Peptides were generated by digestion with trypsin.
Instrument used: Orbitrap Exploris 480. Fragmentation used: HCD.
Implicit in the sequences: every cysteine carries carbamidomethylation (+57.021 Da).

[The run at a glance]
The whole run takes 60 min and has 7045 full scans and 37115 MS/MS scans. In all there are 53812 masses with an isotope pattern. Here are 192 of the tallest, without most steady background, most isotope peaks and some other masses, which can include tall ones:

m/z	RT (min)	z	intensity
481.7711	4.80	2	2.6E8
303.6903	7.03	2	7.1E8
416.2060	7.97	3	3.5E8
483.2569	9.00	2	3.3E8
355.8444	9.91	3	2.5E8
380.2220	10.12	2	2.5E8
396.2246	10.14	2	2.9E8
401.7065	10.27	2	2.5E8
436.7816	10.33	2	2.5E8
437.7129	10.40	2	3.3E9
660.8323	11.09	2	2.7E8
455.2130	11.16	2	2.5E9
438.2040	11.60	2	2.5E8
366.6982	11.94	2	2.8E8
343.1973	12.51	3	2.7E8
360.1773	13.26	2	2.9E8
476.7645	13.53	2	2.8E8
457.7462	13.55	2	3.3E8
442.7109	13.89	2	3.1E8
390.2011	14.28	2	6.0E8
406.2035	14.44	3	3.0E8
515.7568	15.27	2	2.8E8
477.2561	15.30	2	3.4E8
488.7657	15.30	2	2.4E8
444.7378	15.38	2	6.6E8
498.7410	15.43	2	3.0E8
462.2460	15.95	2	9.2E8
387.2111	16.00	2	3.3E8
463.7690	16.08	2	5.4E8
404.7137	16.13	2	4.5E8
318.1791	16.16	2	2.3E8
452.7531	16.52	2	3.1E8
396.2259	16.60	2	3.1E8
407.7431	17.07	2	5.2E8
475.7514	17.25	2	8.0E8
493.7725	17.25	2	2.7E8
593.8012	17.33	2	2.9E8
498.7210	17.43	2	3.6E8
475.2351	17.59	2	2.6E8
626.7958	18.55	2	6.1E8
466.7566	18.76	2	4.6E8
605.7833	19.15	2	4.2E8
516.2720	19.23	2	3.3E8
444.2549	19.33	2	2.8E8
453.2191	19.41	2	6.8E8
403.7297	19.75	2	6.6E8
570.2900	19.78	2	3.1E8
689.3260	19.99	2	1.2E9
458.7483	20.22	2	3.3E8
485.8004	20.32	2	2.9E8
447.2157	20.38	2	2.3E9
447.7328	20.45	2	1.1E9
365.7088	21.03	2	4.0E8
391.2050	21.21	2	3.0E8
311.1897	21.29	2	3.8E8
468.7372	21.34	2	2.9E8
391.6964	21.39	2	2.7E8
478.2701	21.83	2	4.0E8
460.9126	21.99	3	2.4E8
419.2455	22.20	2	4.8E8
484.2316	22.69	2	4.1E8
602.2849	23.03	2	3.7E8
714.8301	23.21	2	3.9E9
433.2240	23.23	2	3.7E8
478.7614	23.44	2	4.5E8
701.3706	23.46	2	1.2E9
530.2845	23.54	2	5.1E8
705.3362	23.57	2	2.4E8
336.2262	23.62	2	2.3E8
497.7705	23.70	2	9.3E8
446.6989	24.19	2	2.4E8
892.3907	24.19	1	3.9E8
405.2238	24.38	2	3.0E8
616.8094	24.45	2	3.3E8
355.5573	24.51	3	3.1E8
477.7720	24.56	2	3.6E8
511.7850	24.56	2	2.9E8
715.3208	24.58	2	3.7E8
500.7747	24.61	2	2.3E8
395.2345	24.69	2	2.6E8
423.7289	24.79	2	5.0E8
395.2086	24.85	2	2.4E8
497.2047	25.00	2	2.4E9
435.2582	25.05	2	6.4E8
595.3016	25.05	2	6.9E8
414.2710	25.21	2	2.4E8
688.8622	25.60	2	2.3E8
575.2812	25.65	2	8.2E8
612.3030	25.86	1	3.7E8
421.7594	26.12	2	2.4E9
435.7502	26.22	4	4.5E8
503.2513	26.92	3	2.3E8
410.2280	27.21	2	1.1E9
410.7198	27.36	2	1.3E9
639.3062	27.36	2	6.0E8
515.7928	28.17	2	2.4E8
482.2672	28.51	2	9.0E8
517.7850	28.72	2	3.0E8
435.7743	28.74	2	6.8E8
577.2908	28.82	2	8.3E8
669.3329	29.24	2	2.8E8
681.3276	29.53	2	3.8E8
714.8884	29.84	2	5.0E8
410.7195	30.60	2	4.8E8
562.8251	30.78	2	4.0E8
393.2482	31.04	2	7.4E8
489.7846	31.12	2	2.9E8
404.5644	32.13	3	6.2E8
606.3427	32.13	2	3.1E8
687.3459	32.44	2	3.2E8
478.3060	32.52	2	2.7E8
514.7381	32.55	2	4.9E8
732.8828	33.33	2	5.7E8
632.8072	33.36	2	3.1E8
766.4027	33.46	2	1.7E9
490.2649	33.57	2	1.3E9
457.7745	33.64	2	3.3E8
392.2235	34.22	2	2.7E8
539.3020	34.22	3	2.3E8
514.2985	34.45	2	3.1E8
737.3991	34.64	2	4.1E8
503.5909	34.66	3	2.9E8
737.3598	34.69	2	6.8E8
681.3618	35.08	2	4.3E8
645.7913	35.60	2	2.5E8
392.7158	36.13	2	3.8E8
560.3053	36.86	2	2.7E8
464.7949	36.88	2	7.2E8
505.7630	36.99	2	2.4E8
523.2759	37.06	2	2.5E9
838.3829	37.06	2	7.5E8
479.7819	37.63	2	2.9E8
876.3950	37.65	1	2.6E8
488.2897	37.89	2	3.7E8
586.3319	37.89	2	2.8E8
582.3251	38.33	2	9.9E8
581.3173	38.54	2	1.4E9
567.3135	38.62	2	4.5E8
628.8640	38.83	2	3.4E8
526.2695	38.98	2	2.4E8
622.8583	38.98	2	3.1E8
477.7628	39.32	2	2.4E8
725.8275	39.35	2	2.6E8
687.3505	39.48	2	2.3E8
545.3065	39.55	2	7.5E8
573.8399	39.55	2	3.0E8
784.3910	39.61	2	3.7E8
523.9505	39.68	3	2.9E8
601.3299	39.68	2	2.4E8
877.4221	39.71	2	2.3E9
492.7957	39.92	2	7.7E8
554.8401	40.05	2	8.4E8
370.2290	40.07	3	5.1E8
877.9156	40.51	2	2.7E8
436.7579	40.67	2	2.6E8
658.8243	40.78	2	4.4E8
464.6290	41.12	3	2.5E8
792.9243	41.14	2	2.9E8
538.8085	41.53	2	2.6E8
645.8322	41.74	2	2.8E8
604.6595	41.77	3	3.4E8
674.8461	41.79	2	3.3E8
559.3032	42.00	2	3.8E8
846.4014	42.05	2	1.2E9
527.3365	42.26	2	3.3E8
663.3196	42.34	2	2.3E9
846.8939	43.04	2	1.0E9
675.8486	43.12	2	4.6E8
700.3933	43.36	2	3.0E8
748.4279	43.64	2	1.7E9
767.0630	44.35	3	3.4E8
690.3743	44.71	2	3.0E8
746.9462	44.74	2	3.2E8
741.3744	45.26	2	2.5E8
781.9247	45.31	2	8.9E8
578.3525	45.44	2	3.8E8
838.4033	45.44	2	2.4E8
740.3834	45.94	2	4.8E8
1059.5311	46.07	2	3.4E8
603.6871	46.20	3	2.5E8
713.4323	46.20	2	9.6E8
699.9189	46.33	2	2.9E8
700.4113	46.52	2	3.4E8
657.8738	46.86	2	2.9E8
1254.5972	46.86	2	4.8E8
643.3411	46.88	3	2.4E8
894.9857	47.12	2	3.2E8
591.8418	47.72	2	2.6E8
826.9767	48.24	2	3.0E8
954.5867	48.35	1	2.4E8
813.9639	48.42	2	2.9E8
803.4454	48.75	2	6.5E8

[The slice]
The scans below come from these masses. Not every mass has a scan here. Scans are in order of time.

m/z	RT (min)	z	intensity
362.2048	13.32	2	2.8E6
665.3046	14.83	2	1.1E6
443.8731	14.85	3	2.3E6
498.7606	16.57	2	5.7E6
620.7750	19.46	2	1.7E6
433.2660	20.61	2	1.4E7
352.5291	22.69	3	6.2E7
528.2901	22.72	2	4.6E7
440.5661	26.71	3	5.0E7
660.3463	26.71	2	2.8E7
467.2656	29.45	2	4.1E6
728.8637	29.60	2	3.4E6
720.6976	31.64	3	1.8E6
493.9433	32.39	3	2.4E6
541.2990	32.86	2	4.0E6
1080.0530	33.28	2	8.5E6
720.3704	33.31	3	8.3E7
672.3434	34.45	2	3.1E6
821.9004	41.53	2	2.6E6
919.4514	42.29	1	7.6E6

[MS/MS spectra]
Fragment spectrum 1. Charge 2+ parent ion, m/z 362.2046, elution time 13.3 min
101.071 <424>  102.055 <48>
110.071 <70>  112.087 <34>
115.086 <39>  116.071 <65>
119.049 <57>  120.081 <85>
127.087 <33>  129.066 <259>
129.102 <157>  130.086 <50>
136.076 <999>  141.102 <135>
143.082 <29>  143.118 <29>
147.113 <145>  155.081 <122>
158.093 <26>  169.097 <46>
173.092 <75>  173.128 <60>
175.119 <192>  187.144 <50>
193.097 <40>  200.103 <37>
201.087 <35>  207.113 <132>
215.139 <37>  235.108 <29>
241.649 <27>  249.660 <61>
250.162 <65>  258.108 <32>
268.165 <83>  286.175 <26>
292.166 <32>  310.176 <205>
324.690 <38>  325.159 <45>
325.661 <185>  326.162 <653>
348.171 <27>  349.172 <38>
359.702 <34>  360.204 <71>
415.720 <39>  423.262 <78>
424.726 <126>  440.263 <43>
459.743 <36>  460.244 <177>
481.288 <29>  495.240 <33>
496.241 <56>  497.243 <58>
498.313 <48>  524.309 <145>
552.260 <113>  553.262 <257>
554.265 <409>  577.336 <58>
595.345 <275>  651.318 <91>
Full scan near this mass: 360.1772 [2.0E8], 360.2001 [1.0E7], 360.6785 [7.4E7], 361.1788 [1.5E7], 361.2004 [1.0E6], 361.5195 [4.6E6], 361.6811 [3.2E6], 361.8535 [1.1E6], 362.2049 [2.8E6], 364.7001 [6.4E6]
Interpreted peaks:
- 101.071: a2
- 129.066: b2
- 129.102: y1-H2O
- 130.086: y1-NH3
- 136.076: Imm-Y
- 147.113: y1
- 200.103: b3
- 268.165: internal-ATL-H2O
- 286.175: internal-ATL
- 292.166: y2-H2O
- 310.176: y2
- 324.690: y6-H2O++
- 423.262: y3
- 524.309: y4
- 577.336: y5-H2O
- 595.345: y5
ID: GAATLYK (almost certain)

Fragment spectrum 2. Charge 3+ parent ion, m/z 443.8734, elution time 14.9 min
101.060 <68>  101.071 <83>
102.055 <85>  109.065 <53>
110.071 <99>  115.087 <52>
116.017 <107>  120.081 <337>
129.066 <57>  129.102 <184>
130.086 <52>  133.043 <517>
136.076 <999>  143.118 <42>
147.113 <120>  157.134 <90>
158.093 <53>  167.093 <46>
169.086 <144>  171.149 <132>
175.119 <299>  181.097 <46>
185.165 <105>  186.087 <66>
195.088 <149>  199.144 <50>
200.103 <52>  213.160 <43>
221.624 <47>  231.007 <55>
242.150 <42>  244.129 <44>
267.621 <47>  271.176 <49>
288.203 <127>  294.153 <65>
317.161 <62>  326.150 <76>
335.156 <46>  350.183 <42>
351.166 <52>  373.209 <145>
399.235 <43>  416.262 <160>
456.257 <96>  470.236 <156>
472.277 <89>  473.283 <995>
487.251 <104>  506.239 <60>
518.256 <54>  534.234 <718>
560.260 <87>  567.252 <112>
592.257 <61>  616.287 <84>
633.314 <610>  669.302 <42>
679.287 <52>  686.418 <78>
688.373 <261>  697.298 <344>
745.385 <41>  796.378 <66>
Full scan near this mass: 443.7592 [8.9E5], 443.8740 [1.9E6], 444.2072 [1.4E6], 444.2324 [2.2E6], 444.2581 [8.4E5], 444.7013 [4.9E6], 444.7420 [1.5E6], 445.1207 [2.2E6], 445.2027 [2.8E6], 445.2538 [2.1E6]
Interpreted peaks:
- 101.071: Imm-Q
- 102.055: Imm-E
- 133.043: Imm-C(cam)
- 136.076: Imm-Y
- 158.093: y1-NH3
- 175.119: y1
- 186.087: internal-GQ
- 242.150: internal-QL
- 267.621: b4++
- 271.176: y2-NH3
- 288.203: y2
- 317.161: y5++
- 399.235: y3-NH3
- 416.262: y3
- 456.257: y4-NH3
- 470.236: b4-CH4SO
- 473.283: y4
- 506.239: a4
- 534.234: b4
- 616.287: y5-NH3
- 633.314: y5
- 669.302: a5
- 679.287: b5-H2O
- 697.298: b5
- 796.378: y6
ID: M(ox)RTEYCGQLR (almost certain)

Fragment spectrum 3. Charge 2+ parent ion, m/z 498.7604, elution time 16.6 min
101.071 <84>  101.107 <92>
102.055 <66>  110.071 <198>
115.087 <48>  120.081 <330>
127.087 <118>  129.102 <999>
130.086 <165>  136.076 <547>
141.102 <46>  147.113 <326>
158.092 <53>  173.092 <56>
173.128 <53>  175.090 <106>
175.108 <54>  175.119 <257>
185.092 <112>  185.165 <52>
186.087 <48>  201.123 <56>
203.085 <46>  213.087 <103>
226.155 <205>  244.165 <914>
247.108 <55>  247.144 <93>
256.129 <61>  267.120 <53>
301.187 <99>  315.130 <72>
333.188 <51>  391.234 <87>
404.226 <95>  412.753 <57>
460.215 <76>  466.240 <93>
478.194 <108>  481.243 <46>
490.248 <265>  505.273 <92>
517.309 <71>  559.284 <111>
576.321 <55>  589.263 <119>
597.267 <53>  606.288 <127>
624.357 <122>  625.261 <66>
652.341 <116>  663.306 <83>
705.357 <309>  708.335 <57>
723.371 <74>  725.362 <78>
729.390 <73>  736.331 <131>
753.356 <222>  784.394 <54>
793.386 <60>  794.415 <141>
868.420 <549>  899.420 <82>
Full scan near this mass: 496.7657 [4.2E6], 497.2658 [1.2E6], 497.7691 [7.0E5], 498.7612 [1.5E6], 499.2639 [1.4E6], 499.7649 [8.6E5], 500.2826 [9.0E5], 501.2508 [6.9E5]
Interpreted peaks:
- 101.107: a1
- 102.055: Imm-E
- 120.081: Imm-F
- 129.102: y1-H2O
- 130.086: y1-NH3
- 136.076: Imm-Y
- 147.113: y1
- 158.092: internal-NA-CO
- 186.087: internal-NA
- 226.155: y2-H2O
- 244.165: y2
- 315.130: internal-ENA
- 391.234: y3
- 478.194: internal-YENA
- 490.248: prec-NH3++
- 559.284: y5-NH3
- 589.263: b5-NH3
- 606.288: b5
- 705.357: y6
- 725.362: a6
- 736.331: b6-NH3
- 753.356: b6
- 868.420: y7
ID: KYENAFPK (almost certain)

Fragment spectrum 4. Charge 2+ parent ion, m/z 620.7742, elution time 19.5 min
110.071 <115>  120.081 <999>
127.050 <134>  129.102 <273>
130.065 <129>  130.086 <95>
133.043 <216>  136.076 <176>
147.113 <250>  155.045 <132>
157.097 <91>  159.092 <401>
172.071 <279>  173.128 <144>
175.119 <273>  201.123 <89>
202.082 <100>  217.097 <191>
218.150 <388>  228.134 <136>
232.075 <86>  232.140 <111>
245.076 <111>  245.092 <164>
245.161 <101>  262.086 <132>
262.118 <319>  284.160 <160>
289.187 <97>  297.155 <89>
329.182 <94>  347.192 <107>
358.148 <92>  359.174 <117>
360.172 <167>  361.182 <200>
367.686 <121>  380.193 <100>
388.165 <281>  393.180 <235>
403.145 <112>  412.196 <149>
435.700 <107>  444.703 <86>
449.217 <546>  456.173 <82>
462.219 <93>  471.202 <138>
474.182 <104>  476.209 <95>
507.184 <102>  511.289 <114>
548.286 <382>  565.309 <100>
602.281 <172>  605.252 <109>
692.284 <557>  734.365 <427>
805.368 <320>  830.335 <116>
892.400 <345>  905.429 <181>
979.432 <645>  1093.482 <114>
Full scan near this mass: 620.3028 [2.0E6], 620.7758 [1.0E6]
Interpreted peaks:
- 120.081: Imm-F
- 175.119: y1
- 245.092: b2-NH3
- 262.118: b2
- 393.180: internal-FSSA
- 403.145: internal-SAED
- 805.368: y7
- 892.400: y8
- 979.432: y9
ID: NFSSAEDTVDR (more likely than not)

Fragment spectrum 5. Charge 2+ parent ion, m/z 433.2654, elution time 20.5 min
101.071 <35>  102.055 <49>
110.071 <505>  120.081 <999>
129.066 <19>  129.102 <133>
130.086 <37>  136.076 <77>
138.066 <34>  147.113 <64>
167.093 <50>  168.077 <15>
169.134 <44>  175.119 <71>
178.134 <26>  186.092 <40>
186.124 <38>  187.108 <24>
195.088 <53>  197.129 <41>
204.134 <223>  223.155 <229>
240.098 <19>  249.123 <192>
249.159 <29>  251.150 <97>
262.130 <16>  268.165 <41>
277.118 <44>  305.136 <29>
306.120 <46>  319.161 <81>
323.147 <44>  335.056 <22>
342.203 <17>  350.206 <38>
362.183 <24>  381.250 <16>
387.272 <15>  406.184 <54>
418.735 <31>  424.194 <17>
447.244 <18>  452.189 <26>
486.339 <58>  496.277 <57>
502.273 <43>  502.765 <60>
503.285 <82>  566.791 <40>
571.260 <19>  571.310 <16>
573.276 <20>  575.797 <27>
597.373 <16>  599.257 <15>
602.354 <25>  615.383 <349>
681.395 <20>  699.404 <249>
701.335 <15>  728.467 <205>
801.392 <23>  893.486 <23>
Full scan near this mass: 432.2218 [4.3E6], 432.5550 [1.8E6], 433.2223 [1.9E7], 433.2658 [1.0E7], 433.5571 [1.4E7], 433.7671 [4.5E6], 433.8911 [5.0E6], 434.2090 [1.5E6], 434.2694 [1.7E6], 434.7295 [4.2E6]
Interpreted peaks:
- 102.055: Imm-E
- 110.071: Imm-H
- 175.119: y1
- 223.155: a2
- 251.150: b2
- 342.203: internal-IEV
- 362.183: b3-H2O
- 387.272: y3
- 486.339: y4
- 597.373: y5-H2O
- 615.383: y5
- 728.467: y6
ID: HIEVIVR (almost certain)

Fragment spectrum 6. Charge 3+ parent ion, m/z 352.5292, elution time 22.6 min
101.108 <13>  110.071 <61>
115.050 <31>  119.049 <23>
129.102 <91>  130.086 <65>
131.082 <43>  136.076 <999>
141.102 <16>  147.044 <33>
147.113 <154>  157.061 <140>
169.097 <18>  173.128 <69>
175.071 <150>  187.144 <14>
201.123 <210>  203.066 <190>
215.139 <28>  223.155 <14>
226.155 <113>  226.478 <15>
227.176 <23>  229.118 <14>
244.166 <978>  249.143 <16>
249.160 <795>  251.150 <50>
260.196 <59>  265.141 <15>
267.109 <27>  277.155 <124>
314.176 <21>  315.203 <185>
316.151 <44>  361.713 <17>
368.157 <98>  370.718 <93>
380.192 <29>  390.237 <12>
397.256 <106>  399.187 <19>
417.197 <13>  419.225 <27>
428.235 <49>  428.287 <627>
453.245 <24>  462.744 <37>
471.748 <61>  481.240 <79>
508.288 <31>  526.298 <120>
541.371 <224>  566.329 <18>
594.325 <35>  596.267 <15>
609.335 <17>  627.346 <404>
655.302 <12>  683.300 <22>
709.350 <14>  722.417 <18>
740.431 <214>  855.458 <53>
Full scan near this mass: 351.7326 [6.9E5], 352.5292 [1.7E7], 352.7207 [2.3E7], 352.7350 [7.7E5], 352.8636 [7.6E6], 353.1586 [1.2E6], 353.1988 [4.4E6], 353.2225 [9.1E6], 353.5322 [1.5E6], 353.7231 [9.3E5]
Interpreted peaks:
- 101.108: Imm-K
- 110.071: Imm-H
- 129.102: y1-H2O
- 130.086: y1-NH3
- 147.113: y1
- 173.128: a2
- 201.123: b2
- 260.196: y2
- 314.176: y5++
- 316.151: b3
- 361.713: y6-H2O++
- 368.157: internal-TEH
- 370.718: y6++
- 380.192: internal-EHL
- 397.256: y3
- 417.197: internal-SDLT
- 419.225: y7-H2O++
- 428.235: y7++
- 462.744: y8-H2O++
- 471.748: y8++
- 481.240: internal-LTEH
- 508.288: y4-H2O
- 526.298: y4
- 609.335: y5-H2O
- 627.346: y5
- 722.417: y6-H2O
- 740.431: y6
- 855.458: y7
ID: ISDLTEHLK (almost certain)

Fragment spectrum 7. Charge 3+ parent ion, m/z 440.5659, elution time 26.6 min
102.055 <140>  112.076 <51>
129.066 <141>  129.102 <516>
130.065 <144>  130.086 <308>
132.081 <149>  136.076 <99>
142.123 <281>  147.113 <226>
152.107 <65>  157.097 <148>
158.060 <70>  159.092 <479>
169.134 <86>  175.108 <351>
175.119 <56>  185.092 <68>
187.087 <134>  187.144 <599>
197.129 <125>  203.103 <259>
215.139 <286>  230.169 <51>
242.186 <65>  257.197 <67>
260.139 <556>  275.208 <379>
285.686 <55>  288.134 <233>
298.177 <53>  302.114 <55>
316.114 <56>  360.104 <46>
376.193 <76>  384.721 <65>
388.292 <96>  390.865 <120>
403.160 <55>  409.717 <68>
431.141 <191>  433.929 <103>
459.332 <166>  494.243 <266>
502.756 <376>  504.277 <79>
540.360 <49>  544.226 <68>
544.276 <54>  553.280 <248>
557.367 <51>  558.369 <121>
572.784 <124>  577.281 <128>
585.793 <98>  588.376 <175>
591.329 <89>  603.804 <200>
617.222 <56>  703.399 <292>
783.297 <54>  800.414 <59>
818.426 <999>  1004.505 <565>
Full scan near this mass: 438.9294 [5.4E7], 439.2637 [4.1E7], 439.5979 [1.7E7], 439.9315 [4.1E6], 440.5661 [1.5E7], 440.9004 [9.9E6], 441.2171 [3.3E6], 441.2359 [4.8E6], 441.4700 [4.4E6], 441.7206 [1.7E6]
Interpreted peaks:
- 102.055: Imm-E
- 129.102: y1-H2O
- 130.086: y1-NH3
- 147.113: y1
- 159.092: Imm-W
- 175.108: internal-TT-CO
- 185.092: internal-TT-H2O
- 187.144: a2
- 197.129: b2-H2O
- 203.103: internal-TT
- 215.139: b2
- 230.169: y4++
- 242.186: internal-IK
- 257.197: y2-H2O
- 260.139: internal-TW-CO
- 275.208: y2
- 285.686: y5-H2O++
- 288.134: internal-TW
- 298.177: b3-H2O
- 302.114: internal-WD
- 316.114: internal-DEA
- 360.104: internal-DDE
- 388.292: y3
- 403.160: internal-TWD
- 409.717: y7++
- 431.141: internal-DDEA
- 459.332: y4
- 494.243: y8-NH3++
- 502.756: y8++
- 544.276: y9-H2O++
- 553.280: y9++
- 588.376: y5
- 603.804: y10++
- 703.399: y6
- 800.414: y7-H2O
- 818.426: y7
- 1004.505: y8
ID: ITTWDDEAIKK (almost certain)

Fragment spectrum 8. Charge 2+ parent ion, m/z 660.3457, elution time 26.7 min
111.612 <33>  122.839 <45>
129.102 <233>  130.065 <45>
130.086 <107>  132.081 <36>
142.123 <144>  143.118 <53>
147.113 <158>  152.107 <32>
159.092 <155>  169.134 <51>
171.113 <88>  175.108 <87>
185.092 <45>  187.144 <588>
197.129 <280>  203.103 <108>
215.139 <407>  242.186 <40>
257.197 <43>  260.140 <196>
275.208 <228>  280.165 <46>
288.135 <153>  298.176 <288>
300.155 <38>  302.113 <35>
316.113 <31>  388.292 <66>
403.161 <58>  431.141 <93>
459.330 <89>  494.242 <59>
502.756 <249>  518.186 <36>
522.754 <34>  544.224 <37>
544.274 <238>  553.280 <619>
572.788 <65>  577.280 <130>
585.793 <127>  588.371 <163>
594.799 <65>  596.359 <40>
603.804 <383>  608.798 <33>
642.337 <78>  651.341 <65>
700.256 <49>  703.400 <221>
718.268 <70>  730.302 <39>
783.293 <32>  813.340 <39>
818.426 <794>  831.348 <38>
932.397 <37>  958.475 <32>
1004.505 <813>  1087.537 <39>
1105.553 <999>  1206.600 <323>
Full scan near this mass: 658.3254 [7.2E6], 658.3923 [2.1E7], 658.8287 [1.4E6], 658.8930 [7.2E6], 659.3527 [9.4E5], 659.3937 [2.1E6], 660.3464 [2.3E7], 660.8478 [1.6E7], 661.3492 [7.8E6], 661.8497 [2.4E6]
The same neutral mass as scan 7, in a different charge state and at about the same time. Recurring here: scan 7's y4, y5, y6, y7, y8, y8++, y9++ and y10++.
Interpreted peaks:
- 129.102: y1-H2O
- 130.086: y1-NH3
- 147.113: y1
- 159.092: Imm-W
- 175.108: internal-TT-CO
- 185.092: internal-TT-H2O
- 187.144: a2
- 197.129: b2-H2O
- 203.103: internal-TT
- 215.139: b2
- 242.186: internal-IK
- 257.197: y2-H2O
- 260.140: internal-TW-CO
- 275.208: y2
- 288.135: internal-TW
- 298.176: b3-H2O
- 302.113: internal-WD
- 316.113: internal-DEA
- 388.292: y3
- 403.161: internal-TWD
- 431.141: internal-DDEA
- 459.330: y4
- 494.242: y8-NH3++
- 502.756: y8++
- 518.186: internal-TWDD
- 544.274: y9-H2O++
- 553.280: y9++
- 588.371: y5
- 594.799: y10-H2O++
- 603.804: y10++
- 651.341: prec-H2O++
- 703.400: y6
- 818.426: y7
- 932.397: b8
- 1004.505: y8
- 1087.537: y9-H2O
- 1105.553: y9
- 1206.600: y10
ID: ITTWDDEAIKK (almost certain)

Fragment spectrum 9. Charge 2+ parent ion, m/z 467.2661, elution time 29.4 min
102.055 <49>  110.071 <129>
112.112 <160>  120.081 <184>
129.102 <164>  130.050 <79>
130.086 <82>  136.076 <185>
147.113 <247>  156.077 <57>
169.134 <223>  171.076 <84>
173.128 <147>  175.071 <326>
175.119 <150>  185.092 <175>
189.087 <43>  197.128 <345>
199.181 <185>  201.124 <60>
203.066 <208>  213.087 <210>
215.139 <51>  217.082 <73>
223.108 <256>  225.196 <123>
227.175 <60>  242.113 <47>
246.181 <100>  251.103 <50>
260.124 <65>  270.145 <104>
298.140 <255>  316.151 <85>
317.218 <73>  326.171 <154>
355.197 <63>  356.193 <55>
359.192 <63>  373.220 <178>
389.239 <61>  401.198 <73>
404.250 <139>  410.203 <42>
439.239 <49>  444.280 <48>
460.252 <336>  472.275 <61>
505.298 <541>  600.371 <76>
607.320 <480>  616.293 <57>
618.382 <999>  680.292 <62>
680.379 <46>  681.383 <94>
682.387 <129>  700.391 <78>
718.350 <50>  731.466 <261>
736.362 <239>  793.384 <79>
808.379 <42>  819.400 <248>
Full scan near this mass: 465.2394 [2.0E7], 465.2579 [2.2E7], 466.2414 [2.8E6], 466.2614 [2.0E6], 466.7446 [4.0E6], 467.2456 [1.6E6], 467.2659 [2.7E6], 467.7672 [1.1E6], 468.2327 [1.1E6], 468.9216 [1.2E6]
Interpreted peaks:
- 129.102: y1-H2O
- 130.086: y1-NH3
- 147.113: y1
- 175.071: a2
- 203.066: b2
- 242.113: internal-TSA-H2O
- 246.181: y2
- 260.124: internal-TSA
- 298.140: b3-H2O
- 316.151: b3
- 317.218: y3
- 359.192: internal-TSAV
- 404.250: y4
- 505.298: y5
- 600.371: y6-H2O
- 618.382: y6
- 731.466: y7
ID: N(deam)SILTSAVK (almost certain)

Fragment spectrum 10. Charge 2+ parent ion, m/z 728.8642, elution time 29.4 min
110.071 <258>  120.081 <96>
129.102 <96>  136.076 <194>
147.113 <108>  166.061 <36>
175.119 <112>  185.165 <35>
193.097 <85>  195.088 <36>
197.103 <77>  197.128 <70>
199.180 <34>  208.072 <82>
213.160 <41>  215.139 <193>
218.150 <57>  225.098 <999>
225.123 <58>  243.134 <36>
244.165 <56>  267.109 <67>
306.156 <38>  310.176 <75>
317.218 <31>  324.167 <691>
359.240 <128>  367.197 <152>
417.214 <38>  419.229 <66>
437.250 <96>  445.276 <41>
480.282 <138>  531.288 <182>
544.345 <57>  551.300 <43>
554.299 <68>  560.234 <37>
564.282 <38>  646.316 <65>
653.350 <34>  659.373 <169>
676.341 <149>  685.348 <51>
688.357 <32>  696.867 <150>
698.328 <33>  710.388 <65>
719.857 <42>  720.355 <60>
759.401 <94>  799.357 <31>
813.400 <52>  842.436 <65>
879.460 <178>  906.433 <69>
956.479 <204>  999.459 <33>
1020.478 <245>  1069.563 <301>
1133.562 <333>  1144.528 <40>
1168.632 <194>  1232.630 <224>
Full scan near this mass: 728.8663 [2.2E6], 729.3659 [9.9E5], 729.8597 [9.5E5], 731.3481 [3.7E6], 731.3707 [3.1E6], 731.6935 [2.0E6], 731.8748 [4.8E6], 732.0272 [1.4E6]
Interpreted peaks:
- 110.071: Imm-H
- 175.119: y1
- 185.165: internal-VI-CO
- 197.103: a2
- 213.160: internal-VI
- 225.098: b2
- 306.156: b3-H2O
- 324.167: b3
- 359.240: y3
- 437.250: b4
- 531.288: y5
- 646.316: y6
- 653.350: y12-CH4SO++
- 676.341: y12-H2O++
- 685.348: y12++
- 696.867: prec-CH4SO++
- 698.328: b6
- 719.857: prec-H2O++
- 720.355: prec-NH3++
- 759.401: y7
- 842.436: y8-CH4SO
- 906.433: y8
- 956.479: y9-CH4SO
- 1020.478: y9
- 1069.563: y10-CH4SO
- 1133.562: y10
- 1168.632: y11-CH4SO
- 1232.630: y11
ID: SHVINM(ox)LDGDALR (almost certain)

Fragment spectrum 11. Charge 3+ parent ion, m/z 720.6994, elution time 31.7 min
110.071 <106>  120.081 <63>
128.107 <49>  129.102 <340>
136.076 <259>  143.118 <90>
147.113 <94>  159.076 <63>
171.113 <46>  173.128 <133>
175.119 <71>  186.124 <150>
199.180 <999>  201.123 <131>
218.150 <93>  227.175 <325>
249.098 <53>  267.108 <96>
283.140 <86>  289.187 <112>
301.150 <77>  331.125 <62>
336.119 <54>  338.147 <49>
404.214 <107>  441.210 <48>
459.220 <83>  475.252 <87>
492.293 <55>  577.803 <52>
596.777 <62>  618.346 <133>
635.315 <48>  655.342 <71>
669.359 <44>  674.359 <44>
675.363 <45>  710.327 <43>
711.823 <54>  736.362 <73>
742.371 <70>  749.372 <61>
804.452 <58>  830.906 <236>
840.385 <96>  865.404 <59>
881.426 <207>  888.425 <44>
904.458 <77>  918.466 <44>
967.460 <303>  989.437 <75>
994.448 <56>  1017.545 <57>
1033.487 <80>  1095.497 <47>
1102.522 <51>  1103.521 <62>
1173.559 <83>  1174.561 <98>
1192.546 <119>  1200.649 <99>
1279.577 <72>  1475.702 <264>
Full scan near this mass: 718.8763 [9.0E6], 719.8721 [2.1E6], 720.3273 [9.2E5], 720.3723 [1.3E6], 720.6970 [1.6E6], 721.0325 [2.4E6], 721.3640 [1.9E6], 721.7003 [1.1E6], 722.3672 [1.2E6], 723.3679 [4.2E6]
Interpreted peaks:
- 120.081: Imm-F
- 129.102: y1-H2O
- 147.113: y1
- 159.076: internal-SA
- 186.124: internal-GK
- 199.180: a2
- 201.123: y2-NH3
- 218.150: y2
- 227.175: b2
- 289.187: y3
- 301.150: internal-DGK
- 331.125: internal-SADG
- 404.214: y4
- 475.252: y5
- 596.777: y11++
- 736.362: y7
- 830.906: y16++
- 865.404: y8
- 888.425: y17++
- 967.460: y19++
- 994.448: y9
- 1095.497: y10
- 1192.546: y11
- 1279.577: y12
- 1475.702: y14
ID: LISADGKPVSPTEENFAN(deam)AAK (almost certain)

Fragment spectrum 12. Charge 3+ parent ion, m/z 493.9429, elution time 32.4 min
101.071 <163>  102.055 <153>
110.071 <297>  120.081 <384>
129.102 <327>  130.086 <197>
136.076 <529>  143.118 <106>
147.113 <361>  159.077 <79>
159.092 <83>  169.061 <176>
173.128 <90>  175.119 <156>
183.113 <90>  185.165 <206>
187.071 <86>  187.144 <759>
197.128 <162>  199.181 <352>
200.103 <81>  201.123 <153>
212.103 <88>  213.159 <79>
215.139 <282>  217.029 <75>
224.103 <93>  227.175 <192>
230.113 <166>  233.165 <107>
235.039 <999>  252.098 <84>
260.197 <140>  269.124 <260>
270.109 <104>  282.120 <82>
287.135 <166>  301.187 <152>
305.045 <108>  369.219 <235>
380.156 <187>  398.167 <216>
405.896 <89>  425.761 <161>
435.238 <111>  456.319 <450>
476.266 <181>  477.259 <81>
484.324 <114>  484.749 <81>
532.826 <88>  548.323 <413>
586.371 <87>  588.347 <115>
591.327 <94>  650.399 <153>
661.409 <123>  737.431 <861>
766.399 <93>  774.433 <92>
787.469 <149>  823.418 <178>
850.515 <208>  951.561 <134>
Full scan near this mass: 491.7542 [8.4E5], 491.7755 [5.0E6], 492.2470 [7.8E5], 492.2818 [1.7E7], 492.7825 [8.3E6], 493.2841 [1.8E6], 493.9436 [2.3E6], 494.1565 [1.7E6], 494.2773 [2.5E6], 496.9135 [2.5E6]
Interpreted peaks:
- 101.071: Imm-Q
- 102.055: a1
- 110.071: Imm-H
- 129.102: y1-H2O
- 130.086: y1-NH3
- 147.113: y1
- 159.077: a2
- 169.061: b2-H2O
- 187.071: b2
- 260.197: y2
- 269.124: internal-GTQ-H2O
- 270.109: b3-H2O
- 282.120: internal-SGH
- 287.135: internal-GTQ
- 369.219: y7++
- 398.167: b4-H2O
- 425.761: y8++
- 456.319: y4
- 532.826: y10++
- 588.347: y11-NH3++
- 650.399: y6
- 737.431: y7
- 850.515: y8
- 951.561: y9
ID: EGTQLTISGHPVLK (almost certain)

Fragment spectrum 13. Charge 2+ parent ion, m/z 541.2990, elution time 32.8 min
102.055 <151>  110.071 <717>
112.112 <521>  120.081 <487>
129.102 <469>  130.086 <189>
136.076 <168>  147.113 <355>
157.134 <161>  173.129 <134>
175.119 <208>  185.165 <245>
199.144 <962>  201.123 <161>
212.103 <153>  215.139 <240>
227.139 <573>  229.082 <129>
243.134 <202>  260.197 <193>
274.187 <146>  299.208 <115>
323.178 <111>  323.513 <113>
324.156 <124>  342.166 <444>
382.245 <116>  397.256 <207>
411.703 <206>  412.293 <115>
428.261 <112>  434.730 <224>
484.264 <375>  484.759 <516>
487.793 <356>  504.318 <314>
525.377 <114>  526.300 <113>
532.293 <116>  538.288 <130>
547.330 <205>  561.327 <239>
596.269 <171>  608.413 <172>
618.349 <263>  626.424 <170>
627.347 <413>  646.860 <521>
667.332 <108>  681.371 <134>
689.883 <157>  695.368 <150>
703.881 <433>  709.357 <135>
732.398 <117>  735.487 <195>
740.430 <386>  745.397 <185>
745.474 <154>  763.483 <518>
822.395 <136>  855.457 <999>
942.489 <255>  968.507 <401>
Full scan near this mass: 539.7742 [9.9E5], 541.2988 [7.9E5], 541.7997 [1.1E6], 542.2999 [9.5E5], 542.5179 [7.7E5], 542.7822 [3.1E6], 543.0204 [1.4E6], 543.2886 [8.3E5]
Interpreted peaks: no assignments
ID: unidentified

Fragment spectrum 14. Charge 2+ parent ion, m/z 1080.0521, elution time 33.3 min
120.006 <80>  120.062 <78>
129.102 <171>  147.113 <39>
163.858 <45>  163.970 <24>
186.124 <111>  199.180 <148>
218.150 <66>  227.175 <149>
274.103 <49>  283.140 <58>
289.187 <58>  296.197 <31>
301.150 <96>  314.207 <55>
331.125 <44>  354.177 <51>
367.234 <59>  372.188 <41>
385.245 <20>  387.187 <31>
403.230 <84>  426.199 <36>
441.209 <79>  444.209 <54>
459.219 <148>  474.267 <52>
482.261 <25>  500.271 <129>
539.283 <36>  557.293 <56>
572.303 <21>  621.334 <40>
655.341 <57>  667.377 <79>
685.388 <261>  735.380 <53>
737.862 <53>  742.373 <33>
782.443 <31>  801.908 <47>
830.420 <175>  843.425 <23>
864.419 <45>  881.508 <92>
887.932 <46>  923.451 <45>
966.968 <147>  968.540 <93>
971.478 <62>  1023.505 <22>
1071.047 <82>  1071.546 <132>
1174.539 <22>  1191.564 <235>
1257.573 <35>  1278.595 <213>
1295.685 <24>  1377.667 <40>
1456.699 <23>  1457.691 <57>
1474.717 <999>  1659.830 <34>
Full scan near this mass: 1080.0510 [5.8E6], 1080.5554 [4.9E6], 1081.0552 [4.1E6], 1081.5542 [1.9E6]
Against scan 11, the neutral mass is about 0.99 Da lighter. Shared peaks include scan 11's b2, y1, y2 and y3. Moved by the same mass: that scan's y4 to 403.230, y5 to 474.267, y7 to 735.380, y8 to 864.419, y11 to 1191.564.
Interpreted peaks:
- 129.102: y1-H2O
- 147.113: y1
- 186.124: internal-GK
- 199.180: a2
- 218.150: y2
- 227.175: b2
- 274.103: internal-SAD
- 289.187: y3
- 296.197: b3-H2O
- 301.150: internal-DGK
- 314.207: b3
- 331.125: internal-SADG
- 367.234: b4-H2O
- 372.188: internal-ADGK
- 385.245: b4
- 387.187: internal-ISAD
- 403.230: y4
- 474.267: y5
- 482.261: b5-H2O
- 500.271: b5
- 539.283: b6-H2O
- 557.293: b6
- 621.334: y6
- 667.377: b7-H2O
- 685.388: b7
- 735.380: y7
- 737.862: y14++
- 782.443: b8
- 801.908: y15++
- 830.420: y16++
- 843.425: b16++
- 864.419: y8
- 881.508: b9
- 887.932: y17++
- 923.451: y18++
- 966.968: y19++
- 968.540: b10
- 971.478: b19++
- 1023.505: y20++
- 1071.047: prec-H2O++
- 1071.546: prec-NH3++
- 1174.539: y11-NH3
- 1191.564: y11
- 1278.595: y12
- 1295.685: b13
- 1377.667: y13
- 1456.699: y14-H2O
- 1457.691: y14-NH3
- 1474.717: y14
- 1659.830: y16
ID: LISADGKPVSPTEENFANAAK (almost certain)

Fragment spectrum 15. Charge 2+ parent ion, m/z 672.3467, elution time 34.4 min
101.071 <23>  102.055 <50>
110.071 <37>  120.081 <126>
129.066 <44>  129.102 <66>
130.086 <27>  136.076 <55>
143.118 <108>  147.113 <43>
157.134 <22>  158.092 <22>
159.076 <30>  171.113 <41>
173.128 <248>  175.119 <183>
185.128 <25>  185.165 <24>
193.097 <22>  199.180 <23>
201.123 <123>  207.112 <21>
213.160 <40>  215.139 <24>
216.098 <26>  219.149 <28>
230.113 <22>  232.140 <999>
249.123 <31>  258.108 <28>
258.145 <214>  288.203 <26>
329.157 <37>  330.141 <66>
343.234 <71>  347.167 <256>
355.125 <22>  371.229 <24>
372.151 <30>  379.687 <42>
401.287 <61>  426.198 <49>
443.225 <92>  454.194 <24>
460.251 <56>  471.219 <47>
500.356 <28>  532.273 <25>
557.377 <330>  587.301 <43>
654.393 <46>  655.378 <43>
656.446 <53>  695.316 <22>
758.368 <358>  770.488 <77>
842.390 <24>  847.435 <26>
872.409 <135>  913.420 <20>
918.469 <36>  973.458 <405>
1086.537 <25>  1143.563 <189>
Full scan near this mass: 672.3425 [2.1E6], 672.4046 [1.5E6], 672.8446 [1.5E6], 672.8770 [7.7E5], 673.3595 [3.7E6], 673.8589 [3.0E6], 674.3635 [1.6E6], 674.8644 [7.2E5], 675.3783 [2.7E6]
Interpreted peaks:
- 102.055: Imm-E
- 158.092: y1-NH3
- 173.128: a2
- 175.119: y1
- 201.123: b2
- 258.145: b3
- 343.234: a4
- 371.229: b4
- 379.687: y6++
- 532.273: y4
- 758.368: y6
- 872.409: y7
- 973.458: y8
- 1086.537: y9
- 1143.563: y10
ID: SLGITNPEEIDR (almost certain)

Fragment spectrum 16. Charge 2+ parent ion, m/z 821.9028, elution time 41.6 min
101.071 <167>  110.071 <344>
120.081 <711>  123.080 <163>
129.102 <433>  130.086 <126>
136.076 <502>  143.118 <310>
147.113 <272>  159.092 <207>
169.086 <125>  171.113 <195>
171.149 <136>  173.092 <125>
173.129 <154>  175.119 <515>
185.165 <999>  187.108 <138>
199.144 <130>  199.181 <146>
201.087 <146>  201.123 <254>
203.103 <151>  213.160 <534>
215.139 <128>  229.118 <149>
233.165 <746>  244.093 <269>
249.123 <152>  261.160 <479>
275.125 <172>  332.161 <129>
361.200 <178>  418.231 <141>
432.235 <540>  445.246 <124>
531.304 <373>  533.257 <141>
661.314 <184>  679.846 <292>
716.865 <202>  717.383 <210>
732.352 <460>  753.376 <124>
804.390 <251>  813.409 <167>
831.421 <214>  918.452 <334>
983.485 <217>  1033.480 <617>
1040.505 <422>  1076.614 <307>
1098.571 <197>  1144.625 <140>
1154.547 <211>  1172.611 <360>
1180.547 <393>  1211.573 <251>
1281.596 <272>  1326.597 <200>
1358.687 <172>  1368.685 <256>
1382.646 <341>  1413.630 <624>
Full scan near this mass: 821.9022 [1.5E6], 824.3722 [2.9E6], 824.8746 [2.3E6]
Interpreted peaks:
- 101.071: Imm-Q
- 120.081: Imm-F
- 129.102: y1-H2O
- 130.086: y1-NH3
- 147.113: y1
- 233.165: a2
- 261.160: b2
- 418.231: y4
- 445.246: b4-H2O
- 533.257: y5
- 661.314: y6
- 732.352: y7
- 813.409: y8-H2O
- 831.421: y8
- 918.452: y9
- 1033.480: y10
- 1180.547: y11
- 1281.596: y12
- 1382.646: y13
ID: IFTTFDSVAQDAAEK (almost certain)

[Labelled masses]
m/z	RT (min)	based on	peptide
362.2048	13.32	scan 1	GAATLYK
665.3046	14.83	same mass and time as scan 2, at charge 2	M(ox)RTEYCGQLR
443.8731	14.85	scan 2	M(ox)RTEYCGQLR
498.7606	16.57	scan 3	KYENAFPK
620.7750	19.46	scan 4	NFSSAEDTVDR (uncertain)
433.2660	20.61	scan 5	HIEVIVR
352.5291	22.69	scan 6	ISDLTEHLK
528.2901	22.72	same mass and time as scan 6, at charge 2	ISDLTEHLK
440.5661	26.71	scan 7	ITTWDDEAIKK
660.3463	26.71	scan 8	ITTWDDEAIKK
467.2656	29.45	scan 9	N(deam)SILTSAVK
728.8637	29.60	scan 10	SHVINM(ox)LDGDALR
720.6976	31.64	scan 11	LISADGKPVSPTEENFAN(deam)AAK
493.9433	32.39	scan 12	EGTQLTISGHPVLK
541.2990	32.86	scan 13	no label
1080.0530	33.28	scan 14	LISADGKPVSPTEENFANAAK
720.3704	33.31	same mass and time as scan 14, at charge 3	LISADGKPVSPTEENFANAAK
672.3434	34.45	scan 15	SLGITNPEEIDR
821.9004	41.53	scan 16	IFTTFDSVAQDAAEK
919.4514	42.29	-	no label